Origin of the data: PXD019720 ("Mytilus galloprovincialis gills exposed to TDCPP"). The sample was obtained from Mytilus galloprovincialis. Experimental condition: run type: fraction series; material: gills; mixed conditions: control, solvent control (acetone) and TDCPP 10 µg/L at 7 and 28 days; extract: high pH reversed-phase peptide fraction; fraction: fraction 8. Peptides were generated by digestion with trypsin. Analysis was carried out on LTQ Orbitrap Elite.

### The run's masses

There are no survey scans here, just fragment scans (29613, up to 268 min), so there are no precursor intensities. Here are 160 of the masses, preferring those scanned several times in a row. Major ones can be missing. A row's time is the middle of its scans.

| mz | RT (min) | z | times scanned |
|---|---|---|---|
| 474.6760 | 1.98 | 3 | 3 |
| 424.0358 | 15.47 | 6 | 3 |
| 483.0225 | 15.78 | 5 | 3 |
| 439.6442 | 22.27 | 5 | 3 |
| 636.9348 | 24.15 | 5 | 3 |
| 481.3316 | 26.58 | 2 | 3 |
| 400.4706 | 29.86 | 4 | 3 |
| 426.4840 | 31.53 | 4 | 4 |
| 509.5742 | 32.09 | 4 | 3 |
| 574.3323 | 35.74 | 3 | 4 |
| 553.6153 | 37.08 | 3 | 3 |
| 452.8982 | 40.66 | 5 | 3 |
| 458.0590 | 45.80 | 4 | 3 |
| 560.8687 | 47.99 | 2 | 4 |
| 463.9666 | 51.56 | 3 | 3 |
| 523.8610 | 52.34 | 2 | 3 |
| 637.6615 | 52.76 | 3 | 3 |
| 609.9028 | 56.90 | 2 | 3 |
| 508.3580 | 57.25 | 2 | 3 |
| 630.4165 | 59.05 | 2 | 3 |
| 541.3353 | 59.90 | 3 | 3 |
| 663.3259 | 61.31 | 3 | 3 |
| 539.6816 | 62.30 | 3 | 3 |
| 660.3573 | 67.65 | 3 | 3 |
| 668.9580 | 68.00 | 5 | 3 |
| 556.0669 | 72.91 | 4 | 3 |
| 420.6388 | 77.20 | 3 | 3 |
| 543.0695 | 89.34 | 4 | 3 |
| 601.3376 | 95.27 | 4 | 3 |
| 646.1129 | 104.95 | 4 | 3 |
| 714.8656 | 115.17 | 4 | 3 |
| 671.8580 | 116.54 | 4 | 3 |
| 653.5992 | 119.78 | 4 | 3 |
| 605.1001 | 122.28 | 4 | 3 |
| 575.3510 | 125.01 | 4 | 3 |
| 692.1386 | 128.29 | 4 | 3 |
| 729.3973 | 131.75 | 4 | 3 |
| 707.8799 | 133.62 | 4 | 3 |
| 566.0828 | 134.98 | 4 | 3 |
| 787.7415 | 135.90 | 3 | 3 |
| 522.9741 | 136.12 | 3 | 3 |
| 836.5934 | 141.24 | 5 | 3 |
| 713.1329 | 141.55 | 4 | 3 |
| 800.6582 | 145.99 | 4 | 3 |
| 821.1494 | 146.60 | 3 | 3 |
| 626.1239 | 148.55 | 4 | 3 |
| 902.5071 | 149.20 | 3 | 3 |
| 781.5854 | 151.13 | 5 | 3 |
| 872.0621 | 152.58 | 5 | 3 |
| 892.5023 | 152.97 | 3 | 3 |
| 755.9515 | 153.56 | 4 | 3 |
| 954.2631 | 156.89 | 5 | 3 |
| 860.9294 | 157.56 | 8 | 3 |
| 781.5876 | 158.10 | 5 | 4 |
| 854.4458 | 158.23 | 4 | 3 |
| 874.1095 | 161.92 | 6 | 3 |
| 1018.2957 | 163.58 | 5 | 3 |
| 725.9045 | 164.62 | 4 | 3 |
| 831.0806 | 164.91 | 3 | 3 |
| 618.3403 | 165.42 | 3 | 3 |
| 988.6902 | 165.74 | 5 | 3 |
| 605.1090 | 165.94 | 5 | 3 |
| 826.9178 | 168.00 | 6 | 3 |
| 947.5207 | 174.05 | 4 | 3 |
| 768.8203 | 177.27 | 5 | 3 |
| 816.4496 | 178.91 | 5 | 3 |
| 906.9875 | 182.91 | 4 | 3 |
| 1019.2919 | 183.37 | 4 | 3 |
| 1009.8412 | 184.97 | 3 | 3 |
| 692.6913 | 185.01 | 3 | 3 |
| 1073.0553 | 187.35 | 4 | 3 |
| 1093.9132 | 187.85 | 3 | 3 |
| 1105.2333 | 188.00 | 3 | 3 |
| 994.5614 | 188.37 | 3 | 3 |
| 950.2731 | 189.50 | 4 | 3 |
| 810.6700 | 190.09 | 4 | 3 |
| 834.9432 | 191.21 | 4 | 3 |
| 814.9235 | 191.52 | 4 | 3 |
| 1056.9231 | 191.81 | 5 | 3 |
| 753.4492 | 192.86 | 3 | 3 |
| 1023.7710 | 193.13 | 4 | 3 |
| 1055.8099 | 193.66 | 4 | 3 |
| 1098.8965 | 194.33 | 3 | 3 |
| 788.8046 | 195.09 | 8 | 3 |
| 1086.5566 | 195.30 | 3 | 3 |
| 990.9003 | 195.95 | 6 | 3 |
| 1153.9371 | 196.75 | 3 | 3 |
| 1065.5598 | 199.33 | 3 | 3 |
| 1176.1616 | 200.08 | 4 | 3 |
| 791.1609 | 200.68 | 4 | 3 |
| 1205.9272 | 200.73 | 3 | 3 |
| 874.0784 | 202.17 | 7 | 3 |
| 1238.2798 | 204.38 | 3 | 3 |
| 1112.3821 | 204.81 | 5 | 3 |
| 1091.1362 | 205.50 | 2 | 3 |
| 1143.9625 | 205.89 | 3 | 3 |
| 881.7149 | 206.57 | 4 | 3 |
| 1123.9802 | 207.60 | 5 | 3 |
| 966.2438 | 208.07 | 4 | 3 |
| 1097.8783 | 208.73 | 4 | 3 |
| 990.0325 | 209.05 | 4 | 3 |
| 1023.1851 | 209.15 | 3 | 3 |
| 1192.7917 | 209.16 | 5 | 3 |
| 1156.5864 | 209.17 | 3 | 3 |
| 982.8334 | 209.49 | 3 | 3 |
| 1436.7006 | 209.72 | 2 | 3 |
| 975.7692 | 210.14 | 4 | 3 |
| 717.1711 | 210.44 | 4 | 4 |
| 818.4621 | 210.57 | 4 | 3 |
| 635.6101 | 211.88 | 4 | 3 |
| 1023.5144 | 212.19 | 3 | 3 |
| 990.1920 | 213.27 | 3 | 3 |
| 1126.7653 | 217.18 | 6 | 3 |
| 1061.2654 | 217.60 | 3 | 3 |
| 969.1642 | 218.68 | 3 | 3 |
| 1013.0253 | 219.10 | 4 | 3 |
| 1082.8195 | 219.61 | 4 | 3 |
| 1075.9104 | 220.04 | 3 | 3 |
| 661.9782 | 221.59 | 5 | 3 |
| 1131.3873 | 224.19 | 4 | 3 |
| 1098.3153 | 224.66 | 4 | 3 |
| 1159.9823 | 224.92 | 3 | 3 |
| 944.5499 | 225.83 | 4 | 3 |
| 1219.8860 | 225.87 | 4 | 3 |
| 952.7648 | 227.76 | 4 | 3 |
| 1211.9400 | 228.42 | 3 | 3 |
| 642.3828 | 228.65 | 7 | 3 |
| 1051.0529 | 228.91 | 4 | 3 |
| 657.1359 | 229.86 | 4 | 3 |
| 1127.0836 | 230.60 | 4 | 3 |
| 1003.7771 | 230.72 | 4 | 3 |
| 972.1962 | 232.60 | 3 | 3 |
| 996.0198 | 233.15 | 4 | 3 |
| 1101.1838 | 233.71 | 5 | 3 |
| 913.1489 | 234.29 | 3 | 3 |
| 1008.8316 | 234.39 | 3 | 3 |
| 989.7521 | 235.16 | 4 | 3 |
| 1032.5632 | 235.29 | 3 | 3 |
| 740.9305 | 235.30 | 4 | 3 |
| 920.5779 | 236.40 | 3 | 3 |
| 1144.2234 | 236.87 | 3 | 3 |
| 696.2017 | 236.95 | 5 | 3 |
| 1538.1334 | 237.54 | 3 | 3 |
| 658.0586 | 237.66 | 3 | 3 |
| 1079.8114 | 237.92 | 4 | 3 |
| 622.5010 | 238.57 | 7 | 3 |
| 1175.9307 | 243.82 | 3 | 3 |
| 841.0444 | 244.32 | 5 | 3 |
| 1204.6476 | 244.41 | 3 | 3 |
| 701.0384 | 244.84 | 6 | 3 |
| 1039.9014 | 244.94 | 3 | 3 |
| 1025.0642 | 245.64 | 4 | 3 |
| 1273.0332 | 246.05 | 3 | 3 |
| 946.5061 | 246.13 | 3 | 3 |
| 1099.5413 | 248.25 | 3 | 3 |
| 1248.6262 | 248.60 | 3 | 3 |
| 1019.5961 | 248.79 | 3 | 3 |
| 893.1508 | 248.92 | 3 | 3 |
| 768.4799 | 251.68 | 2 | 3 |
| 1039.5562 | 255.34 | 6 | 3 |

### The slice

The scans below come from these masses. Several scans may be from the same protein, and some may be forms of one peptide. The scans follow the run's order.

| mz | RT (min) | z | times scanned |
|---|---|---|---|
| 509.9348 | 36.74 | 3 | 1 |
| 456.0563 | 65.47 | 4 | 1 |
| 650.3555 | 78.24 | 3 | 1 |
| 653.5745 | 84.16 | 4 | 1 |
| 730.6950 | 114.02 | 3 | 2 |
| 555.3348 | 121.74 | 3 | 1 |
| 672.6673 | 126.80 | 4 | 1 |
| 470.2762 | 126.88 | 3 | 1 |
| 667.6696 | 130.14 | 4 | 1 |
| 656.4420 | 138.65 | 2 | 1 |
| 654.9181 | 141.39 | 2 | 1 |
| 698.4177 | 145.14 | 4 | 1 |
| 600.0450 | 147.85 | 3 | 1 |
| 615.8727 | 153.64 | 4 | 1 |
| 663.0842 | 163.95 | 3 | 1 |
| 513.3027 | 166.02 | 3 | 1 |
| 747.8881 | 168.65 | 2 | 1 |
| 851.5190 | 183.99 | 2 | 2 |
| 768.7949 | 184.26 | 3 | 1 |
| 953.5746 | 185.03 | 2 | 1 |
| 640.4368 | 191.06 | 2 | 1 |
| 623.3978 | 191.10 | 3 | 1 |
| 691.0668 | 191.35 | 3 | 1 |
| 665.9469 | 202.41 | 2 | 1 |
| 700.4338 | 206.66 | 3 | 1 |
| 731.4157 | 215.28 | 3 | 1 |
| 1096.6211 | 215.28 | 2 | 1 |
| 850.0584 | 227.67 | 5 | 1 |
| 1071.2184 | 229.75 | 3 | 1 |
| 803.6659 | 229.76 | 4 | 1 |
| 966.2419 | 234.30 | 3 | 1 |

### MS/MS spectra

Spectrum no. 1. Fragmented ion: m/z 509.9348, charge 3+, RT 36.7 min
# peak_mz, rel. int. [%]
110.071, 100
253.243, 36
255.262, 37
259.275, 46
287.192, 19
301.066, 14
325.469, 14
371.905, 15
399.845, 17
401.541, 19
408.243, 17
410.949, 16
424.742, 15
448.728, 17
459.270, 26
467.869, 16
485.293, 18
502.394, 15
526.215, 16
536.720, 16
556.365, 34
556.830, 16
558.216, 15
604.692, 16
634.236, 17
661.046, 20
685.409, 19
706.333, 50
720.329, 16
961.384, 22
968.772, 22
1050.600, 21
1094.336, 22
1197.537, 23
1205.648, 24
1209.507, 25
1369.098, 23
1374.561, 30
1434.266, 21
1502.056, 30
Ranked matches:
* [TMT6plex]-GPTVTHC[Carbamidomethyl]SAGVGR (confidence 0.90)
Source protein: Mitochondria-eating protein (MGAL_10B062351, A0A8B6E895)
Peak identities: H immonium at 110.07, b1 at 287.19, y5 at 459.27, b3 at 485.29, b5 at 685.41, y7 at 706.33

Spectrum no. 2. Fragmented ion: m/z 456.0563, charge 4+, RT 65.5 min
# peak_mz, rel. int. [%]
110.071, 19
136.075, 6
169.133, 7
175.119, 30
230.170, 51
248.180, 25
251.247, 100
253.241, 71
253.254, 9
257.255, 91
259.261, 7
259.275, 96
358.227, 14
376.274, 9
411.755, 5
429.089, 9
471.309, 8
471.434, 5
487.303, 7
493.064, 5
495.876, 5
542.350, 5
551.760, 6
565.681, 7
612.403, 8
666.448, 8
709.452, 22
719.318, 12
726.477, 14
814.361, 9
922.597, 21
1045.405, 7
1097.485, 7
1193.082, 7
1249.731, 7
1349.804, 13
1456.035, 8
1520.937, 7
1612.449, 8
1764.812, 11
Ranked matches:
* [TMT6plex]-QIAK[TMT6plex]PVPPK[TMT6plex]R (confidence 0.95)
Source protein: Domain of unknown function with conserved HDNR motif domain-containing protein (MGAL_10B056787, A0A8B6DWI9)
Peak identities: y1 at 175.12, cleaved tag at 230.17, b1 at 358.23, b2 at 471.31, b3 at 542.35, y3-17 at 612.40, y4-17 at 709.45, y4 at 726.48, y6 at 922.60

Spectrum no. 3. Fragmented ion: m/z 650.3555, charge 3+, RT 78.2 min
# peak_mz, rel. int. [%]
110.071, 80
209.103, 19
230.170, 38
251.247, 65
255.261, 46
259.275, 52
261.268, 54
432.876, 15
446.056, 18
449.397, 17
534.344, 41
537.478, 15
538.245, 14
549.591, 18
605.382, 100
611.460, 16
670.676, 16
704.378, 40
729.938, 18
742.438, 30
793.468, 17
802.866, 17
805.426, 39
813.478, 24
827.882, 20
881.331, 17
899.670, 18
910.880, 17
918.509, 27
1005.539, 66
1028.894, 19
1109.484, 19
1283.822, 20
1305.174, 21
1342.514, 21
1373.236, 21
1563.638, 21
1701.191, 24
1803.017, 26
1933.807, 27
Ranked matches:
* [TMT6plex]-ASTGSATLSMAHAASK[TMT6plex] (confidence 0.99)
Source protein: Malate dehydrogenase, mitochondrial (MGAL_10B038946, A0A8B6GBJ7)
Peak identities: H immonium at 110.07, cleaved tag at 230.17, y3 at 534.34, y4 at 605.38, b6 at 704.38, y5 at 742.44, b7 at 805.43, y6 at 813.48, b8 at 918.51, b9 at 1005.54

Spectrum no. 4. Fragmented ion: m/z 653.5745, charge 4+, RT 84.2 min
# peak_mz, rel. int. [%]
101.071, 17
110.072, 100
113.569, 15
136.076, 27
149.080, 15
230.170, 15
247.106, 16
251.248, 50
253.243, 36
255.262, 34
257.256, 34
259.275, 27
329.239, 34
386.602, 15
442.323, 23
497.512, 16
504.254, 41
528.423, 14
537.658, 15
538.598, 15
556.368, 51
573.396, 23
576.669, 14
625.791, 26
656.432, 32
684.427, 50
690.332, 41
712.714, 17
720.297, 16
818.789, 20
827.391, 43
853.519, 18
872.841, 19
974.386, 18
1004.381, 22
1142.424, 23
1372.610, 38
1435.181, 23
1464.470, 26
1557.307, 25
Ranked matches:
* [TMT6plex]-VINQPAYSHGYNPNHWSQGGR (confidence 0.90)
Source protein: TAR DNA-binding protein 43 (MGAL_10B069397, A0A8B6E5C5)
Peak identities: Q immonium at 101.07, H immonium at 110.07, Y immonium at 136.08, cleaved tag at 230.17, b1 at 329.24, b2 at 442.32, y5 at 504.25, b3 at 556.37, a4 at 656.43, b4 at 684.43, y6 at 690.33, y7 at 827.39, y12 at 1372.61

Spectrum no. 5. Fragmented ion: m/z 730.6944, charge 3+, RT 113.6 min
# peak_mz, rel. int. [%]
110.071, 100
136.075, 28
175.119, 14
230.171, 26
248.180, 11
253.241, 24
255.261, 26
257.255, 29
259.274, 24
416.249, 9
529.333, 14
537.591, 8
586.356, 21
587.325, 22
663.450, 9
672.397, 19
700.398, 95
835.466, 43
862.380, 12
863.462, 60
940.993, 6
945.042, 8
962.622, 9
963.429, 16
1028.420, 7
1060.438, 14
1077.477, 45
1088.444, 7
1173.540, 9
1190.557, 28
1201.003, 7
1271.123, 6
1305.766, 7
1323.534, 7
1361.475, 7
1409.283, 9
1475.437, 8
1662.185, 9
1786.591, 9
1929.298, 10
Ranked matches:
* [TMT6plex]-WLGNYHINTC[Carbamidomethyl]DQNVAR (confidence 0.99)
Source protein: Mitochondria-eating protein (MGAL_10B062351, A0A8B6E895)
Peak identities: H immonium at 110.07, Y immonium at 136.08, y1 at 175.12, cleaved tag at 230.17, b1 at 416.25, b2 at 529.33, b3 at 586.36, y5 at 587.33, b4 at 700.40, a5 at 835.47, y7 at 862.38, b5 at 863.46, y8 at 963.43, y9-17 at 1060.44, y9 at 1077.48, y10-17 at 1173.54, y10 at 1190.56

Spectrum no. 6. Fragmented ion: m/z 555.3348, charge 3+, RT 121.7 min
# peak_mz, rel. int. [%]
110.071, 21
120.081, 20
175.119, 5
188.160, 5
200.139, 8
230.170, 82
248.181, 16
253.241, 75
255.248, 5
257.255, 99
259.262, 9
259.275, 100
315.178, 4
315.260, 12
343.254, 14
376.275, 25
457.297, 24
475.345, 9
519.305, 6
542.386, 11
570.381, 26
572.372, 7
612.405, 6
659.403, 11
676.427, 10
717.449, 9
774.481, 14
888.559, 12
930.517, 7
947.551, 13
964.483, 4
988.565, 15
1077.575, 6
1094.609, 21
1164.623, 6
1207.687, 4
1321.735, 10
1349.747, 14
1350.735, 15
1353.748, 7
Ranked matches:
* [TMT6plex]-INIFGVDSGRK[TMT6plex] (confidence 0.99)
Source protein: WD repeat-containing protein 61 (MGAL_10B026587, A0A8B6GS64)
Peak identities: F immonium at 120.08, cleaved tag at 230.17, a1 at 315.26, b1 at 343.25, y1 at 376.28, b2 at 457.30, a3 at 542.39, b3 at 570.38, y3-17 at 572.37, y4-17 at 659.40, y4 at 676.43, b4 at 717.45, b5 at 774.48, y7-17 at 930.52, y7 at 947.55, b7 at 988.57, y8-17 at 1077.58, y8 at 1094.61, y9 at 1207.69, y10 at 1321.74

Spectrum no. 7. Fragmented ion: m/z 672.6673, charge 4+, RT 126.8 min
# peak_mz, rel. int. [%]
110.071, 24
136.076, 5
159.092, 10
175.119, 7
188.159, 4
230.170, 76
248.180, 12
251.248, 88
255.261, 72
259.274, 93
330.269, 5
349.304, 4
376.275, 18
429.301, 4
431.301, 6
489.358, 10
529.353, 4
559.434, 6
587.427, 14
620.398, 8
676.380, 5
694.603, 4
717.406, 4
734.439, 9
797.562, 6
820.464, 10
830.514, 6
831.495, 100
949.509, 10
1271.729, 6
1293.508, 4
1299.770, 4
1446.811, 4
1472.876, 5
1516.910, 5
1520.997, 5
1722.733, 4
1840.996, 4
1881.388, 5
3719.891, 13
Ranked matches:
* [TMT6plex]-K[TMT6plex]PLTWQSSLK[TMT6plex]PNMIK[TMT6plex] (confidence 0.99)
Source protein: U-box domain-containing protein (MGAL_10B000890, A0A8B6HT10)
Peak identities: W immonium at 159.09, cleaved tag at 230.17, y1 at 376.28, y2 at 489.36, a1 at 559.43, b1 at 587.43, y3 at 620.40, y4-17 at 717.41, y4 at 734.44, b3 at 797.56, y5 at 831.50, b7 at 1299.77

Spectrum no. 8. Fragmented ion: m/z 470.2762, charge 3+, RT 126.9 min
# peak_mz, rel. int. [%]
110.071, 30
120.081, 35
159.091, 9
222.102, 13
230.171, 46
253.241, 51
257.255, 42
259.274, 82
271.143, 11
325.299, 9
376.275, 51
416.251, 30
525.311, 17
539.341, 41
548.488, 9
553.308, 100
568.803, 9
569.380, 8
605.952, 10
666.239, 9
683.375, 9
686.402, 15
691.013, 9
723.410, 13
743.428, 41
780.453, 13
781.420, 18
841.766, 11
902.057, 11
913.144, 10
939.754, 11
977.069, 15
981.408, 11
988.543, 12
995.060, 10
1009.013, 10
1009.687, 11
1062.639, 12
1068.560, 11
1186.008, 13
Ranked matches:
* [TMT6plex]-WHLGFYK[TMT6plex] (confidence 0.99)
Source protein: Arylsulfatase B (MGAL_10B003048, A0A8B6HDV2)
Peak identities: H immonium at 110.07, F immonium at 120.08, W immonium at 159.09, cleaved tag at 230.17, y1 at 376.28, b1 at 416.25, a2 at 525.31, y2 at 539.34, b2 at 553.31, y3 at 686.40, b4 at 723.41, y4 at 743.43

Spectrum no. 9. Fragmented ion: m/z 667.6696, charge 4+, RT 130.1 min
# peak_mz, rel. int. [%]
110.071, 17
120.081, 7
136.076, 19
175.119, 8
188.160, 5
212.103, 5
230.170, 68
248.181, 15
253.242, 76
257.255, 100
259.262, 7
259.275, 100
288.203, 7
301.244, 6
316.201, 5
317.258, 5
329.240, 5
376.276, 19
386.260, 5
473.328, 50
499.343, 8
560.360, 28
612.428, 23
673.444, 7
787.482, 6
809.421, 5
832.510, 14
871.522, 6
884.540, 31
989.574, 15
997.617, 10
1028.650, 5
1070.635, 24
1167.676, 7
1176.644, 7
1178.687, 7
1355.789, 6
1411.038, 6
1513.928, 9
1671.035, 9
Ranked matches:
* [TMT6plex]-VINK[TMT6plex]DGIK[TMT6plex]DLPNISPK[TMT6plex] (confidence 0.99)
Source protein: Proteasome subunit beta (MGAL_10B071292, A0A8B6CKU0)
Peak identities: cleaved tag at 230.17, a1 at 301.24, b1 at 329.24, y1 at 376.28, y2 at 473.33, y3 at 560.36, y4 at 673.44, y5 at 787.48, y6 at 884.54, y7 at 997.62, b5 at 1028.65, b9 at 1671.04

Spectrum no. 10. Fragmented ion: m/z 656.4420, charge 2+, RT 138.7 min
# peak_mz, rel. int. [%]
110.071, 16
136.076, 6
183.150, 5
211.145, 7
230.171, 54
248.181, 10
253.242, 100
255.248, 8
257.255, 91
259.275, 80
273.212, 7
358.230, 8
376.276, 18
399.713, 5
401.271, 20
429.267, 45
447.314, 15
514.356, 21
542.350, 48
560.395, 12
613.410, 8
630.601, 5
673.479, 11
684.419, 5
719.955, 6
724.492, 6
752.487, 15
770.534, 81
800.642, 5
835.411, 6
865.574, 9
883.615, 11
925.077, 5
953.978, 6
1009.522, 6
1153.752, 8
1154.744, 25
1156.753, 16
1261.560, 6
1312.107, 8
Ranked matches:
* [TMT6plex]-AGAIPLLAK[TMT6plex] (confidence 0.99)
Source protein: U-box domain-containing protein (MGAL_10B000890, A0A8B6HT10)
Peak identities: cleaved tag at 230.17, a1 at 273.21, b2 at 358.23, y1 at 376.28, a3 at 401.27, b3 at 429.27, y2 at 447.31, a4 at 514.36, b4 at 542.35, y3 at 560.40, y4 at 673.48, a6 at 724.49, b6 at 752.49, y5 at 770.53, b7 at 865.57, y6 at 883.62

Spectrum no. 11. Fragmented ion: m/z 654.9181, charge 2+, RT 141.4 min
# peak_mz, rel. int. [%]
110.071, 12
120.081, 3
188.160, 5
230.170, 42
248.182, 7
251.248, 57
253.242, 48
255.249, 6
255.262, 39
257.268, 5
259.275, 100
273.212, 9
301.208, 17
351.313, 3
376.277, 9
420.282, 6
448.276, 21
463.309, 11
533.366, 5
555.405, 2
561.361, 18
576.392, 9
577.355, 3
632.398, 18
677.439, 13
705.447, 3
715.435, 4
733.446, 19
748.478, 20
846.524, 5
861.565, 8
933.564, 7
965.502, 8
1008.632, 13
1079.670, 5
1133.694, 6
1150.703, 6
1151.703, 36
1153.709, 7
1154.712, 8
Ranked matches:
* [TMT6plex]-AFIASLTK[TMT6plex] (confidence 0.25)
* [TMT6plex]-AFISALTK[TMT6plex] (confidence 0.15)
The order of two neighbouring residues is in doubt.
Peak identities (best match): F immonium at 120.08, cleaved tag at 230.17, a1 at 273.21, b1 at 301.21, y1 at 376.28, a2 at 420.28, b2 at 448.28, a3 at 533.37, b3 at 561.36, b4 at 632.40, y4 at 677.44, y5 at 748.48, y6 at 861.57, b7 at 933.56, y7 at 1008.63

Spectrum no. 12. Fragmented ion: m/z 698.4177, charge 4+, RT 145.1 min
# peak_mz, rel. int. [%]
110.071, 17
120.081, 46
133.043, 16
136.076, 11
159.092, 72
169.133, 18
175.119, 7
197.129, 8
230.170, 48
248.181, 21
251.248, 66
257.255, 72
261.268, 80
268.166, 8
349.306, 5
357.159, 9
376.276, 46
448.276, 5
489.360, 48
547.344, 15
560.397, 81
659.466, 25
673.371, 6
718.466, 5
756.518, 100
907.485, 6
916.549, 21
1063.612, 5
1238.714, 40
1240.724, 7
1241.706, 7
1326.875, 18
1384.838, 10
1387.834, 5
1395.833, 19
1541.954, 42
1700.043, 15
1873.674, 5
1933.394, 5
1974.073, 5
Ranked matches:
* [TMT6plex]-K[TMT6plex]K[TMT6plex]PLGDTNWFC[Carbamidomethyl]PVALK[TMT6plex] (confidence 0.99)
Source protein: Adenylate/nucleoside-diphosphate kinase (MGAL_10B006334, A0A8B6FU46)
Peak identities: F immonium at 120.08, C(cam) immonium at 133.04, W immonium at 159.09, int PV-28 at 169.13, int PV at 197.13, cleaved tag at 230.17, int PLG at 268.17, int C[Carbamidomethyl]PV at 357.16, y1 at 376.28, y2 at 489.36, y3 at 560.40, y4 at 659.47, y5 at 756.52, y6 at 916.55, y7 at 1063.61, b6 at 1326.88, parent(2+) at 1395.83, b8 at 1541.95

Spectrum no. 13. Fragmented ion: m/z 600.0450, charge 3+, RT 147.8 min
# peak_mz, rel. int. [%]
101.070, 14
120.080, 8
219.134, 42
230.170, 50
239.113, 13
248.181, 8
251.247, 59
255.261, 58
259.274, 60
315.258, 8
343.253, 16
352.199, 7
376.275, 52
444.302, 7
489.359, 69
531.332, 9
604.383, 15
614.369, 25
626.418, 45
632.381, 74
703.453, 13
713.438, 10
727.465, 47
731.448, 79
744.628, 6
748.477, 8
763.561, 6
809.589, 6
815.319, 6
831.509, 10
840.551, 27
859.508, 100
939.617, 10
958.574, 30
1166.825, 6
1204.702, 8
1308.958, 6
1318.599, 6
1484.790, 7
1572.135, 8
Ranked matches:
* [TMT6plex]-ITSTVQVLTHLK[TMT6plex] (confidence 0.99)
Source protein: CCDC113/CCDC96 coiled-coil domain-containing protein (MGAL_10B014763, A0A8B6D3W8)
Peak identities: Q immonium at 101.07, cleaved tag at 230.17, int TH at 239.11, a1 at 315.26, b1 at 343.25, int LTH at 352.20, y1 at 376.28, b2 at 444.30, y2 at 489.36, b3 at 531.33, a4 at 604.38, b4-18 at 614.37, y3 at 626.42, b4 at 632.38, a5 at 703.45, b5-18 at 713.44, y4 at 727.47, b5 at 731.45, a6 at 831.51, y5 at 840.55, b6 at 859.51, y6 at 939.62, b7 at 958.57

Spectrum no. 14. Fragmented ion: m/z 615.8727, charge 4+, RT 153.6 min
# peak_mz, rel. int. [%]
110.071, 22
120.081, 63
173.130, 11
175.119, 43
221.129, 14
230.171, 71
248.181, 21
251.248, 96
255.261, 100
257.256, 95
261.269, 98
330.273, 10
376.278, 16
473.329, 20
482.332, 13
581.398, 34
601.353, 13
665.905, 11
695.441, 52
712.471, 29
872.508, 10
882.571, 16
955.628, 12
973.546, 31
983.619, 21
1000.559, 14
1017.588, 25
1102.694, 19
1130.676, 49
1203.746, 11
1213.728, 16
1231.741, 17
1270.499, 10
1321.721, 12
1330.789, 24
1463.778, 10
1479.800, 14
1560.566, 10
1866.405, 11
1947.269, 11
Ranked matches:
* [TMT6plex]-RLVNIGTFTVLQDK[TMT6plex]LER (confidence 0.99)
Source protein: Mitochondria-eating protein (MGAL_10B062351, A0A8B6E895)
Peak identities: F immonium at 120.08, y1 at 175.12, cleaved tag at 230.17, b2-17 at 482.33, b3-17 at 581.40, int QDK[TMT6plex] at 601.35, b10(2+) at 665.91, b4-17 at 695.44, b4 at 712.47, y5-17 at 872.51, b6 at 882.57, a7 at 955.63, b7 at 983.62, y6-17 at 1000.56, y6 at 1017.59, a8 at 1102.69, b8 at 1130.68, a9 at 1203.75, b9-18 at 1213.73, b9 at 1231.74, b10 at 1330.79

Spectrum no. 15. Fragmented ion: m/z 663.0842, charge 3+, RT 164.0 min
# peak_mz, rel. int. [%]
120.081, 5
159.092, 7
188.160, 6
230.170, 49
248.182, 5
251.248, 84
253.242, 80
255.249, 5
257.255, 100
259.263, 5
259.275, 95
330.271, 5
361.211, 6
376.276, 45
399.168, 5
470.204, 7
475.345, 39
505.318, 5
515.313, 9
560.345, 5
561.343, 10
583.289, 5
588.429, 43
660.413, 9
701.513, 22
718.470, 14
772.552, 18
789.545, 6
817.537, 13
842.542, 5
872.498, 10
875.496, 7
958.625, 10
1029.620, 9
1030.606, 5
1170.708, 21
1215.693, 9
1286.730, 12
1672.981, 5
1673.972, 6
Ranked matches:
* [TMT6plex]-MK[TMT6plex]VPDWAIIVK[TMT6plex] (confidence 0.99)
Source protein: Small ribosomal subunit protein eS19 (MGAL_10B044516, A0A8B6HL62)
Peak identities: W immonium at 159.09, cleaved tag at 230.17, b1 at 361.21, y1 at 376.28, int PDW at 399.17, int PDWA at 470.20, y2 at 475.35, b5(2+) at 515.31, int PDWAI at 583.29, y3 at 588.43, y4 at 701.51, b2 at 718.47, y5 at 772.55, a3 at 789.55, b3 at 817.54, y6 at 958.63, b5 at 1029.62, y8 at 1170.71, b6 at 1215.69, b7 at 1286.73

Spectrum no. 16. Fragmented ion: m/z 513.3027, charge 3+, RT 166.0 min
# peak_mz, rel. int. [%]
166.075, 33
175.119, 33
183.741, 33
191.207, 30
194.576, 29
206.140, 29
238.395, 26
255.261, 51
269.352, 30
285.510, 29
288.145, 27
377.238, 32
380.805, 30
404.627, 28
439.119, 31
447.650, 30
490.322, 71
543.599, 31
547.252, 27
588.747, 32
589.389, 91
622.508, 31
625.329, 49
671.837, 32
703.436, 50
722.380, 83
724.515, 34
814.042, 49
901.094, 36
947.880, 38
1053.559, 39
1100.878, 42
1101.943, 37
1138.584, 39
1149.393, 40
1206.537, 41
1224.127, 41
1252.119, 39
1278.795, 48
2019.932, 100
Ranked matches:
* [TMT6plex]-FIVNLPSYTVR (confidence 0.99)
Source protein: Proteasome subunit beta (MGAL_10B071292, A0A8B6CKU0)
Peak identities: y1 at 175.12, b1 at 377.24, b2 at 490.32, b3 at 589.39, y5 at 625.33, b4 at 703.44, y6 at 722.38

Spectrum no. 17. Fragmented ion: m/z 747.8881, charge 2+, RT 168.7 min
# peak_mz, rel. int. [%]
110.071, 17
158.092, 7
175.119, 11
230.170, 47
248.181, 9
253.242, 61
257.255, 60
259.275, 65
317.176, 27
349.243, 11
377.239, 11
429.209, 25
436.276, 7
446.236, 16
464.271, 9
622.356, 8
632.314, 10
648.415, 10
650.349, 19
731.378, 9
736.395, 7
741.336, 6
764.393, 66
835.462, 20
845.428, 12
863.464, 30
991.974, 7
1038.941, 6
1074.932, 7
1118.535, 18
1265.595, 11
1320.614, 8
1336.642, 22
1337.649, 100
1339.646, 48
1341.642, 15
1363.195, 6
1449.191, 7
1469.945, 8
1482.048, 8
Ranked matches:
* [TMT6plex]-FSWNVWPSSR (confidence 0.99)
Source protein: Protein transport protein SEC23 (MGAL_10B000911, A0A8B6BZ28)
Peak identities: y1-17 at 158.09, y1 at 175.12, cleaved tag at 230.17, a1 at 349.24, b1 at 377.24, y4-17 at 429.21, a2 at 436.28, y4 at 446.24, b2 at 464.27, a3 at 622.36, y5 at 632.31, b3 at 650.35, y6 at 731.38, a4 at 736.40, b4 at 764.39, a5 at 835.46, y7 at 845.43, b5 at 863.46, y9 at 1118.54

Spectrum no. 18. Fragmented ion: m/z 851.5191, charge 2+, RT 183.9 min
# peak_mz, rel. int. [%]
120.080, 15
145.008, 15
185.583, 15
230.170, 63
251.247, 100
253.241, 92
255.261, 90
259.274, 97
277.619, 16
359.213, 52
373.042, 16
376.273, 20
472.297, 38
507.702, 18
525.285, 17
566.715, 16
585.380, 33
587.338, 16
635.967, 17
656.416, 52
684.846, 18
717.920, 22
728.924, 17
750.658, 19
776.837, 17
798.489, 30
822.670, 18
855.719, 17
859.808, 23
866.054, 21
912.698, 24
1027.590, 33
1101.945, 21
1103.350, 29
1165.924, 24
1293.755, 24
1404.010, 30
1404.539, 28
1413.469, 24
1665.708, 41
Ranked matches:
* [TMT6plex]-ELLAAATGAIWK[TMT6plex] (confidence 0.99)
Source protein: U-box domain-containing protein (MGAL_10B000890, A0A8B6HT10)
Peak identities: cleaved tag at 230.17, b1 at 359.21, y1 at 376.27, b2 at 472.30, b3 at 585.38, b4 at 656.42, b6 at 798.49, b9 at 1027.59

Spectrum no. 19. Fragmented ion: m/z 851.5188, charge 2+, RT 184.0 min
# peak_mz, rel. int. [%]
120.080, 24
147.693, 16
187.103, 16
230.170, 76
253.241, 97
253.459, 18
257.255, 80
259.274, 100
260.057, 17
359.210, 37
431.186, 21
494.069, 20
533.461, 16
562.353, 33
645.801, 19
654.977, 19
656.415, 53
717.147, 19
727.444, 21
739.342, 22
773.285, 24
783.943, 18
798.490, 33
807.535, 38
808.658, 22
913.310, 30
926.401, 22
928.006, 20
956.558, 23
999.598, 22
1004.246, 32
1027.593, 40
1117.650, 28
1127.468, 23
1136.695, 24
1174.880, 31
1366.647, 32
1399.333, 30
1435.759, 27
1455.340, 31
The same precursor as scan 18 and at about the same time. Recurring here: scan 18's b1, b4, b6 and b9.
Ranked matches:
* [TMT6plex]-ELLAAATGAIWK[TMT6plex] (confidence 0.99)
Source protein: U-box domain-containing protein (MGAL_10B000890, A0A8B6HT10)
Peak identities: cleaved tag at 230.17, b1 at 359.21, y2 at 562.35, b4 at 656.42, b5 at 727.44, b6 at 798.49, b8 at 956.56, a9 at 999.60, b9 at 1027.59, y9 at 1117.65

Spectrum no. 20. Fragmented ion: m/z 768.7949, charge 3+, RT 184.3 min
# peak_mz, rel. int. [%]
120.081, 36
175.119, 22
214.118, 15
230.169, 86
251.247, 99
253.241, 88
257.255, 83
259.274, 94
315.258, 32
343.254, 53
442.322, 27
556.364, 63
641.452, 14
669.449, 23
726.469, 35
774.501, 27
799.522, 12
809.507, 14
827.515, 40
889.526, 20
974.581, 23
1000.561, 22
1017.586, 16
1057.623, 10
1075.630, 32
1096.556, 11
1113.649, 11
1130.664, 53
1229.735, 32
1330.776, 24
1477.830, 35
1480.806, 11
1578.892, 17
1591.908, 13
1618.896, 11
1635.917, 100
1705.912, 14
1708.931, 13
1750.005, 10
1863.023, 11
Compared with scan 14, this peptide measures about 156.10 Da lighter. Shared peaks include that scan's y1 and y6. Shifted by that mass: that scan's b4 to 556.36 (b3 here), b6 to 726.47 (b5 here), b7 to 827.52 (b6 here), b8 to 974.58 (b7 here), b9 to 1075.63 (b8 here).
Ranked matches:
* [TMT6plex]-LVNIGTFTVLQDK[TMT6plex]LER (confidence 0.99)
Source protein: Mitochondria-eating protein (MGAL_10B062351, A0A8B6E895)
Peak identities: F immonium at 120.08, y1 at 175.12, int VN at 214.12, cleaved tag at 230.17, a1 at 315.26, b1 at 343.25, b2 at 442.32, b3 at 556.36, a4 at 641.45, b4 at 669.45, b5 at 726.47, y4 at 774.50, a6 at 799.52, b6-18 at 809.51, b6 at 827.52, y5 at 889.53, b7 at 974.58, y6-17 at 1000.56, y6 at 1017.59, b8-18 at 1057.62, b8 at 1075.63, y7-17 at 1113.65, y7 at 1130.66, y8 at 1229.74, y9 at 1330.78, y10 at 1477.83, y11 at 1578.89, y12-17 at 1618.90, y12 at 1635.92, y14 at 1863.02

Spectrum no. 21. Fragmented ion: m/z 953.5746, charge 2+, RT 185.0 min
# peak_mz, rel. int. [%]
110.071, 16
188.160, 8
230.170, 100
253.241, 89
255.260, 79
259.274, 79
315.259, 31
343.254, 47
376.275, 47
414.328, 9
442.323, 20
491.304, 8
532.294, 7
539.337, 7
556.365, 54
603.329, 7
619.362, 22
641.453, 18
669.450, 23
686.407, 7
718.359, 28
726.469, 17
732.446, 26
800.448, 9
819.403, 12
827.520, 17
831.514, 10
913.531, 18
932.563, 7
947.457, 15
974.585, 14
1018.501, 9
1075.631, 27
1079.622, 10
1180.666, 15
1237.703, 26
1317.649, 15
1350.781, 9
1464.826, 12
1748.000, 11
Against scan 20, this peptide measures about 398.23 Da lighter. Recurring here: scan 20's b1, b2, b3, b4, b5, b6, b7 and b8. Moved by the same mass: scan 20's y4 to 376.28 (y1 here), y5 to 491.30 (y2 here), y6 to 619.36 (y3 here), y7 to 732.45 (y4 here), y8 to 831.51 (y5 here).
Ranked matches:
* [TMT6plex]-LVNIGTFTVLQDK[TMT6plex] (confidence 0.99)
Source protein: Mitochondria-eating protein (MGAL_10B062351, A0A8B6E895)
Peak identities: cleaved tag at 230.17, a1 at 315.26, b1 at 343.25, y1 at 376.28, a2 at 414.33, b2 at 442.32, y2 at 491.30, b3-17 at 539.34, b3 at 556.37, y3 at 619.36, a4 at 641.45, b4 at 669.45, b5 at 726.47, y4 at 732.45, b6 at 827.52, y5 at 831.51, y6 at 932.56, b7 at 974.59, b8 at 1075.63, y7 at 1079.62, y8 at 1180.67, y9 at 1237.70, y10 at 1350.78, y11 at 1464.83

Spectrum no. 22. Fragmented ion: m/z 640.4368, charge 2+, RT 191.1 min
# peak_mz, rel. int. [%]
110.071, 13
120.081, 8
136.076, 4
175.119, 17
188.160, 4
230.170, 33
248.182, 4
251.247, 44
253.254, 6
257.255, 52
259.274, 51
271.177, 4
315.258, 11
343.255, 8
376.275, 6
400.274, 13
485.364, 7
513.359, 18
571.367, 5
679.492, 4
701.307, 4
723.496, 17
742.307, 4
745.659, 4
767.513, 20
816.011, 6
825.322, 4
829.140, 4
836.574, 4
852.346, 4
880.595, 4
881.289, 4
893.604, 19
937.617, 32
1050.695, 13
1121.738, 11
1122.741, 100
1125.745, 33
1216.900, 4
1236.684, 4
Ranked matches:
* [TMT6plex]-LGLPILGVIR (confidence 0.99)
Source protein: Acetyl-CoA acyltransferase 1 (MGAL_10B056390, A0A8B6GH19)
Peak identities: y1 at 175.12, cleaved tag at 230.17, y2-17 at 271.18, a1 at 315.26, b1 at 343.26, b2 at 400.27, a3 at 485.36, b3 at 513.36, b5 at 723.50, y7 at 767.51, b6 at 836.57, y8 at 880.60, b7 at 893.60, y9 at 937.62

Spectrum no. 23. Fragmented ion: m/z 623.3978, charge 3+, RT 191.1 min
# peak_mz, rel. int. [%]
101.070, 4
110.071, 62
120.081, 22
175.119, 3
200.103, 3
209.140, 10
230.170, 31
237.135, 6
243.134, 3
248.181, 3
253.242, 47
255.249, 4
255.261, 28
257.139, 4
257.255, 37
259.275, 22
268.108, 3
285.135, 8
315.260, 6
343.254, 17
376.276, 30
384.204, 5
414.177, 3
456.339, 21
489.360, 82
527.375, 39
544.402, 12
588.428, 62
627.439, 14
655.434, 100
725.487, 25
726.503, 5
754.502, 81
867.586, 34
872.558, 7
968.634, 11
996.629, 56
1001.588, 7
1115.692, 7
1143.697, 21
Ranked matches:
* [TMT6plex]-LLAQVLEFHVLK[TMT6plex] (confidence 0.99)
Source protein: FAS1 domain-containing protein (MGAL_10B041564, A0A8B6F6T7)
Peak identities: Q immonium at 101.07, H immonium at 110.07, F immonium at 120.08, int AQ at 200.10, int HV-28 at 209.14, cleaved tag at 230.17, int HV at 237.14, int LE at 243.13, int FH-28 at 257.14, int FH at 285.14, a1 at 315.26, b1 at 343.25, y1 at 376.28, int FHV at 384.20, int EFH at 414.18, b2 at 456.34, y2 at 489.36, b3 at 527.38, y3 at 588.43, a4 at 627.44, b4 at 655.43, y4 at 725.49, a5 at 726.50, b5 at 754.50, b6 at 867.59, y5 at 872.56, a7 at 968.63, b7 at 996.63, b8 at 1143.70

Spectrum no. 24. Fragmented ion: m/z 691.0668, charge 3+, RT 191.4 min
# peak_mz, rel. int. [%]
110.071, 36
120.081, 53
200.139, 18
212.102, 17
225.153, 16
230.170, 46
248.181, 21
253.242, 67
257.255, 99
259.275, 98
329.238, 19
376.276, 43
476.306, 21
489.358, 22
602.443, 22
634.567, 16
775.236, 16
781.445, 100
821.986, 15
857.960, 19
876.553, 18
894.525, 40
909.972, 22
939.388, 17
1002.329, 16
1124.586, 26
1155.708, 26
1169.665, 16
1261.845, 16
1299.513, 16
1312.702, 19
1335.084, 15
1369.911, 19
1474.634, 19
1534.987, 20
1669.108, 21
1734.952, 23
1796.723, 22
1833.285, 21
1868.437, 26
Ranked matches:
* [TMT6plex]-VFTFGIGDGASTSLIK[TMT6plex] (confidence 0.90)
Source protein: Uncharacterized protein (MGAL_10B092375B, A0A8B6HCQ7)
Peak identities: F immonium at 120.08, cleaved tag at 230.17, b1 at 329.24, y1 at 376.28, b2 at 476.31, y2 at 489.36, y3 at 602.44, b5 at 781.45, b6 at 894.53

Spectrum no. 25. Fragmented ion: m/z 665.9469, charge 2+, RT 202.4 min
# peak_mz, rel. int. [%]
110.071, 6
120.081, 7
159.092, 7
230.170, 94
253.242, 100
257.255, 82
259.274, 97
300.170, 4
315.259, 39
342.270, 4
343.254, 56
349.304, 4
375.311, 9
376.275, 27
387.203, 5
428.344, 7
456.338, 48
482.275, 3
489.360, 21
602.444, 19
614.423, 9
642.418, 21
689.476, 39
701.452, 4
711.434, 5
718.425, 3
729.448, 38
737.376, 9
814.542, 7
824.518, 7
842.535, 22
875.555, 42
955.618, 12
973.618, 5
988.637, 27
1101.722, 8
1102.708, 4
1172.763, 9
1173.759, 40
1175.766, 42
Ranked matches:
* [TMT6plex]-LLWSLLK[TMT6plex] (confidence 0.99)
Source protein: U-box domain-containing protein (MGAL_10B000890, A0A8B6HT10)
Peak identities: W immonium at 159.09, cleaved tag at 230.17, int LW at 300.17, a1 at 315.26, b1 at 343.25, y1 at 376.28, int LWS at 387.20, a2 at 428.34, b2 at 456.34, y2 at 489.36, y3 at 602.44, a3 at 614.42, b3 at 642.42, y4 at 689.48, a4 at 701.45, b4-18 at 711.43, b4 at 729.45, a5 at 814.54, b5-18 at 824.52, b5 at 842.54, y5 at 875.56, b6 at 955.62, y6 at 988.64

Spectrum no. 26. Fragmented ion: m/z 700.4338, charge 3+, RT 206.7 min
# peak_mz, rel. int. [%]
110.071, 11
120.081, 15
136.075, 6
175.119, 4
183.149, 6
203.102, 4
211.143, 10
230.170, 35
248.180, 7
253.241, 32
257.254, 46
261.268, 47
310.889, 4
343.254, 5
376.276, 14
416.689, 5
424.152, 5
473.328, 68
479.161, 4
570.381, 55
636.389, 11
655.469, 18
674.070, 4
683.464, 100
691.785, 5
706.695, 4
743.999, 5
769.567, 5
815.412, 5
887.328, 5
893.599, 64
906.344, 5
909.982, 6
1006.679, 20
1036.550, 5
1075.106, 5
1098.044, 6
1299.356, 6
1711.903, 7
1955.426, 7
Ranked matches:
* [TMT6plex]-LLNIPLIVTEQYPK[TMT6plex] (confidence 0.99)
Source protein: DNA helicase MCM9 (MGAL_10B007533, A0A8B6C0A4)
Peak identities: Y immonium at 136.08, int IP-28 at 183.15, int IP at 211.14, cleaved tag at 230.17, b1 at 343.25, y1 at 376.28, y2 at 473.33, b3 at 570.38, y3 at 636.39, a4 at 655.47, b4 at 683.46, b6 at 893.60, b7 at 1006.68

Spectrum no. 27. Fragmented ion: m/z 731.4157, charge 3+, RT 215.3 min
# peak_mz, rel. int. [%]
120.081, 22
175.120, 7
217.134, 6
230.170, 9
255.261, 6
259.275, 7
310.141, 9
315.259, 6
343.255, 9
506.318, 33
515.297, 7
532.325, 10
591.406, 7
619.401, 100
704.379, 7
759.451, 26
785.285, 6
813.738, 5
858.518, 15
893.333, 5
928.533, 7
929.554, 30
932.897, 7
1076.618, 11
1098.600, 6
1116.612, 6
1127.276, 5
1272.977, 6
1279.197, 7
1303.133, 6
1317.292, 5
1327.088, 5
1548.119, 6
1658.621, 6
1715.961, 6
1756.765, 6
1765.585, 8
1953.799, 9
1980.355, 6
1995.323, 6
Ranked matches:
* [TMT6plex]-IYLPPDSTFAVVQPFIR (confidence 0.99)
Source protein: Mitochondria-eating protein (MGAL_10B062351, A0A8B6E895)
Peak identities: F immonium at 120.08, y1 at 175.12, cleaved tag at 230.17, int PPD at 310.14, a1 at 315.26, b1 at 343.26, b2 at 506.32, y4-17 at 515.30, y4 at 532.33, a3 at 591.41, b3 at 619.40, y6 at 759.45, y7 at 858.52, b6 at 928.53, y8 at 929.55, y9 at 1076.62, b8-18 at 1098.60, b8 at 1116.61

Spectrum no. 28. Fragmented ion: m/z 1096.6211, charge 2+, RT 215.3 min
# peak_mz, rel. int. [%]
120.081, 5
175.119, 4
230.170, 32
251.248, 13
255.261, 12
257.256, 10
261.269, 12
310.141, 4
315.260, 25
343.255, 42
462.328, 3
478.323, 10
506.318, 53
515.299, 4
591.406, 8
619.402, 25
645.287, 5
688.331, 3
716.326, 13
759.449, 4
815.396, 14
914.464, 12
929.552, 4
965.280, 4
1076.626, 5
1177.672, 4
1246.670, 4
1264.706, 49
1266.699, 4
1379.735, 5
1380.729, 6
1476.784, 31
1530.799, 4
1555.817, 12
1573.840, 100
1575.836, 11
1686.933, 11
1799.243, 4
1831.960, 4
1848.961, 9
The same neutral mass as scan 27, in a different charge state and at about the same time. Recurring here: that scan's b1, b2, b3, y1, y6, y8 and y9.
Ranked matches:
* [TMT6plex]-IYLPPDSTFAVVQPFIR (confidence 0.99)
Source protein: Mitochondria-eating protein (MGAL_10B062351, A0A8B6E895)
Peak identities: F immonium at 120.08, y1 at 175.12, cleaved tag at 230.17, int PPD at 310.14, a1 at 315.26, b1 at 343.26, a2 at 478.32, b2 at 506.32, y4-17 at 515.30, a3 at 591.41, b3 at 619.40, int PPDSTF at 645.29, y6 at 759.45, y8 at 929.55, y9 at 1076.63, y10 at 1177.67, y11 at 1264.71, y12 at 1379.74, y12 iso1 at 1380.73, y13 at 1476.78, y14-18 at 1555.82, y14 at 1573.84, y15 at 1686.93, y16-18 at 1831.96

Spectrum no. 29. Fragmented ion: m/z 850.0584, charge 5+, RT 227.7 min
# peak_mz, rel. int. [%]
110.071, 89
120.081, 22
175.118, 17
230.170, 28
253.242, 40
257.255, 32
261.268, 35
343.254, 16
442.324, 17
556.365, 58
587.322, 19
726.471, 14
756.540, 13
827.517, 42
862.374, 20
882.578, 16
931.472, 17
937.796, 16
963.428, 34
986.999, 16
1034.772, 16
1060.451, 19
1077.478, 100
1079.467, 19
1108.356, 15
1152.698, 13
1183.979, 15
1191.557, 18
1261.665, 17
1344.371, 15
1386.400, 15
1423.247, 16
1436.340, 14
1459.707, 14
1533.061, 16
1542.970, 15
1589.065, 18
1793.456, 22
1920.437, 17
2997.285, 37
Relative to scan 20, the neutral mass is about 1941.89 Da heavier. Recurring here: that scan's b1, b2, b3, b5, b6 and y1.
Ranked matches:
* [TMT6plex]-LVNIGTFTVLQDK[TMT6plex]LERWLGNYHINTC[Carbamidomethyl]DQNVAR (confidence 0.90)
Source protein: Mitochondria-eating protein (MGAL_10B062351, A0A8B6E895)
Peak identities: H immonium at 110.07, F immonium at 120.08, y1 at 175.12, cleaved tag at 230.17, b1 at 343.25, b2 at 442.32, b3 at 556.37, y5 at 587.32, b5 at 726.47, b6 at 827.52, y7 at 862.37, y8 at 963.43, y9-17 at 1060.45, y9 at 1077.48

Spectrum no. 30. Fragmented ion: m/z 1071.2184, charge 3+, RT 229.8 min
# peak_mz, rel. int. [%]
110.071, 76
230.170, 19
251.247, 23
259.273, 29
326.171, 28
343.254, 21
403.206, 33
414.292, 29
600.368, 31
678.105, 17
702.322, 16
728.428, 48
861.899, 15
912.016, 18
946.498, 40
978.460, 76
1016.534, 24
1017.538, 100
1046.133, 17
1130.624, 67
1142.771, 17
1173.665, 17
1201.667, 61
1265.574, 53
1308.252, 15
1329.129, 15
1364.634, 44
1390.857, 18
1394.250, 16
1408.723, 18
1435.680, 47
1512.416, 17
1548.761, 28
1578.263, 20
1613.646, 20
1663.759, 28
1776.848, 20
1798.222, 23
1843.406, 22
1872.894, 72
Ranked matches:
* [TMT6plex]-LAWQMSALAHPLDIAVATDAELFDNNR (confidence 0.99)
Source protein: Mitochondria-eating protein (MGAL_10B062351, A0A8B6E895)
Peak identities: H immonium at 110.07, cleaved tag at 230.17, int PLD at 326.17, b1 at 343.25, y3 at 403.21, b2 at 414.29, b3 at 600.37, b4 at 728.43, b6 at 946.50, y8 at 978.46, b7 at 1017.54, b8 at 1130.62, a9 at 1173.67, b9 at 1201.67, y11 at 1265.57, y12 at 1364.63, y13 at 1435.68, y14 at 1548.76, y16 at 1776.85

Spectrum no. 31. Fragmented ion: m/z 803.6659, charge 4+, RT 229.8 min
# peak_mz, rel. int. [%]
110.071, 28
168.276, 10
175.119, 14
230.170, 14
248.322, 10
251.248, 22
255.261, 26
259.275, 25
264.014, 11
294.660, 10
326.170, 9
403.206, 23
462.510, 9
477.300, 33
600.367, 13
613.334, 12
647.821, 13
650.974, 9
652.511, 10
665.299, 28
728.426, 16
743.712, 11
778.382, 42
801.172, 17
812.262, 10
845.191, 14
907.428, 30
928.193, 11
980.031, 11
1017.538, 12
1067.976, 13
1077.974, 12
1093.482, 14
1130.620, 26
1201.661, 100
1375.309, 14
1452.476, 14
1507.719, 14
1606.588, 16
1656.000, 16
The same neutral mass as scan 30, in a different charge state and at about the same time. Shared peaks include that scan's b3, b4, b7, b8, b9 and y3.
Ranked matches:
* [TMT6plex]-LAWQMSALAHPLDIAVATDAELFDNNR (confidence 0.90)
Source protein: Mitochondria-eating protein (MGAL_10B062351, A0A8B6E895)
Peak identities: H immonium at 110.07, y1 at 175.12, cleaved tag at 230.17, int PLD at 326.17, y3 at 403.21, b3 at 600.37, y5 at 665.30, b4 at 728.43, y6 at 778.38, y7 at 907.43, b7 at 1017.54, y9 at 1093.48, b8 at 1130.62, b9 at 1201.66

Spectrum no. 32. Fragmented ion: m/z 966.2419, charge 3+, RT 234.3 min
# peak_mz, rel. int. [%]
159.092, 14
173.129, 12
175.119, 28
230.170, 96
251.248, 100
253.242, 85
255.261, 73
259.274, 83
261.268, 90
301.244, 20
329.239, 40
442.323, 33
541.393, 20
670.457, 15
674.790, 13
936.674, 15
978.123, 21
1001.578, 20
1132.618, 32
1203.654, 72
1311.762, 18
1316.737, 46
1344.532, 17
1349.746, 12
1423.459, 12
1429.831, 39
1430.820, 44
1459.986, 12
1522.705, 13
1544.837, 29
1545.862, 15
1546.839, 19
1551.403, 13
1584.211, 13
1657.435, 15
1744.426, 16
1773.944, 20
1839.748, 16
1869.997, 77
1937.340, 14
Ranked matches:
* [TMT6plex]-VIVQK[TMT6plex]PTQDIIAMEQLIVMLR (confidence 0.99)
Source protein: FHA domain-containing protein (MGAL_10B009428, A0A8B6FS94)
Peak identities: y1 at 175.12, cleaved tag at 230.17, a1 at 301.24, b1 at 329.24, b2 at 442.32, b3 at 541.39, y8 at 1001.58, y9 at 1132.62, y10 at 1203.65, y11 at 1316.74, y12 at 1429.83, y13 at 1544.84, y15 at 1773.94

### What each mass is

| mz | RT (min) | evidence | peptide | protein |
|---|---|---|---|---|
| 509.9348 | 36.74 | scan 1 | [TMT6plex]-GPTVTHC[Carbamidomethyl]SAGVGR | Mitochondria-eating protein (A0A8B6E895) |
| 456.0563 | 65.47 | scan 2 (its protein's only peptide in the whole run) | [TMT6plex]-QIAK[TMT6plex]PVPPK[TMT6plex]R | Domain of unknown function with conserved HDNR motif domain-containing protein (A0A8B6DWI9) (rests on one peptide) |
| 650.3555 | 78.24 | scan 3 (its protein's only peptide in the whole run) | [TMT6plex]-ASTGSATLSMAHAASK[TMT6plex] | Malate dehydrogenase, mitochondrial (A0A8B6GBJ7) (rests on one peptide) |
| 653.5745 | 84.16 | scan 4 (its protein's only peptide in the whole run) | [TMT6plex]-VINQPAYSHGYNPNHWSQGGR | TAR DNA-binding protein 43 (A0A8B6E5C5) (rests on one peptide) |
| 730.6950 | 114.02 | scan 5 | [TMT6plex]-WLGNYHINTC[Carbamidomethyl]DQNVAR | Mitochondria-eating protein (A0A8B6E895) |
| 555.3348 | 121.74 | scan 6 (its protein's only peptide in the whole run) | [TMT6plex]-INIFGVDSGRK[TMT6plex] | WD repeat-containing protein 61 (A0A8B6GS64) (rests on one peptide) |
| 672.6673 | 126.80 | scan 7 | [TMT6plex]-K[TMT6plex]PLTWQSSLK[TMT6plex]PNMIK[TMT6plex] | U-box domain-containing protein (A0A8B6HT10) |
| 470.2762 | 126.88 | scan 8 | [TMT6plex]-WHLGFYK[TMT6plex] | Arylsulfatase B (A0A8B6HDV2) |
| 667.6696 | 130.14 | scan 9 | [TMT6plex]-VINK[TMT6plex]DGIK[TMT6plex]DLPNISPK[TMT6plex] | Proteasome subunit beta (A0A8B6CKU0) |
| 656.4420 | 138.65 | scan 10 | [TMT6plex]-AGAIPLLAK[TMT6plex] | U-box domain-containing protein (A0A8B6HT10) |
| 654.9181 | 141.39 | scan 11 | [TMT6plex]-AFIASLTK[TMT6plex] (only a guess) | - |
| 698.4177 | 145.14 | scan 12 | [TMT6plex]-K[TMT6plex]K[TMT6plex]PLGDTNWFC[Carbamidomethyl]PVALK[TMT6plex] | Adenylate/nucleoside-diphosphate kinase (A0A8B6FU46) |
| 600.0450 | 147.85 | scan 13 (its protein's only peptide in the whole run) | [TMT6plex]-ITSTVQVLTHLK[TMT6plex] | CCDC113/CCDC96 coiled-coil domain-containing protein (A0A8B6D3W8) (rests on one peptide) |
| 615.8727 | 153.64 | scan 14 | [TMT6plex]-RLVNIGTFTVLQDK[TMT6plex]LER | Mitochondria-eating protein (A0A8B6E895) |
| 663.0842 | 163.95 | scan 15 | [TMT6plex]-MK[TMT6plex]VPDWAIIVK[TMT6plex] | Small ribosomal subunit protein eS19 (A0A8B6HL62) |
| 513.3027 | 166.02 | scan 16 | [TMT6plex]-FIVNLPSYTVR | Proteasome subunit beta (A0A8B6CKU0) |
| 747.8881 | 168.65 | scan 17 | [TMT6plex]-FSWNVWPSSR | Protein transport protein SEC23 (A0A8B6BZ28) |
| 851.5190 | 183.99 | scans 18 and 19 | [TMT6plex]-ELLAAATGAIWK[TMT6plex] | U-box domain-containing protein (A0A8B6HT10) |
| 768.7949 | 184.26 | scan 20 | [TMT6plex]-LVNIGTFTVLQDK[TMT6plex]LER | Mitochondria-eating protein (A0A8B6E895) |
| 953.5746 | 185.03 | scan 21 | [TMT6plex]-LVNIGTFTVLQDK[TMT6plex] | Mitochondria-eating protein (A0A8B6E895) |
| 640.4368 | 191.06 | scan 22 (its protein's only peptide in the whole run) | [TMT6plex]-LGLPILGVIR | Acetyl-CoA acyltransferase 1 (A0A8B6GH19) (rests on one peptide) |
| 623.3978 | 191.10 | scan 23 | [TMT6plex]-LLAQVLEFHVLK[TMT6plex] | FAS1 domain-containing protein (A0A8B6F6T7) |
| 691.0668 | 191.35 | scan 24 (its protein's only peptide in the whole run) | [TMT6plex]-VFTFGIGDGASTSLIK[TMT6plex] | Uncharacterized protein (A0A8B6HCQ7) (rests on one peptide) |
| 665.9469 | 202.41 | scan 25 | [TMT6plex]-LLWSLLK[TMT6plex] | U-box domain-containing protein (A0A8B6HT10) |
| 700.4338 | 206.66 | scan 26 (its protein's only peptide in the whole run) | [TMT6plex]-LLNIPLIVTEQYPK[TMT6plex] | DNA helicase MCM9 (A0A8B6C0A4) (rests on one peptide) |
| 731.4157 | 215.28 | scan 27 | [TMT6plex]-IYLPPDSTFAVVQPFIR | Mitochondria-eating protein (A0A8B6E895) |
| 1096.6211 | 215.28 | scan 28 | [TMT6plex]-IYLPPDSTFAVVQPFIR | Mitochondria-eating protein (A0A8B6E895) |
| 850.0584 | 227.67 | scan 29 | [TMT6plex]-LVNIGTFTVLQDK[TMT6plex]LERWLGNYHINTC[Carbamidomethyl]DQNVAR | Mitochondria-eating protein (A0A8B6E895) |
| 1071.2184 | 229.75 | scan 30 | [TMT6plex]-LAWQMSALAHPLDIAVATDAELFDNNR | Mitochondria-eating protein (A0A8B6E895) |
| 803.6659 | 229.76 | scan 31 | [TMT6plex]-LAWQMSALAHPLDIAVATDAELFDNNR | Mitochondria-eating protein (A0A8B6E895) |
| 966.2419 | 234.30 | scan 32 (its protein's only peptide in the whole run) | [TMT6plex]-VIVQK[TMT6plex]PTQDIIAMEQLIVMLR | FHA domain-containing protein (A0A8B6FS94) (rests on one peptide) |

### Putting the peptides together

- Scans 1, 5, 14, 20, 21, 27, 28, 29, 30 and 31: 8 peptides of Mitochondria-eating protein (MGAL_10B062351, A0A8B6E895). These scans cover residues 7-39, 424-440, 445-471 and 701-713 of its 810 residues.
- Scans 7, 10, 18, 19 and 25: 4 peptides of U-box domain-containing protein (MGAL_10B000890, A0A8B6HT10). These scans cover residues 56-70, 652-660, 751-762 and 863-869 of its 1081 residues.
- Scans 9 and 16: 2 peptides of Proteasome subunit beta (MGAL_10B071292, A0A8B6CKU0). These scans cover residues 181-207 of its 211 residues.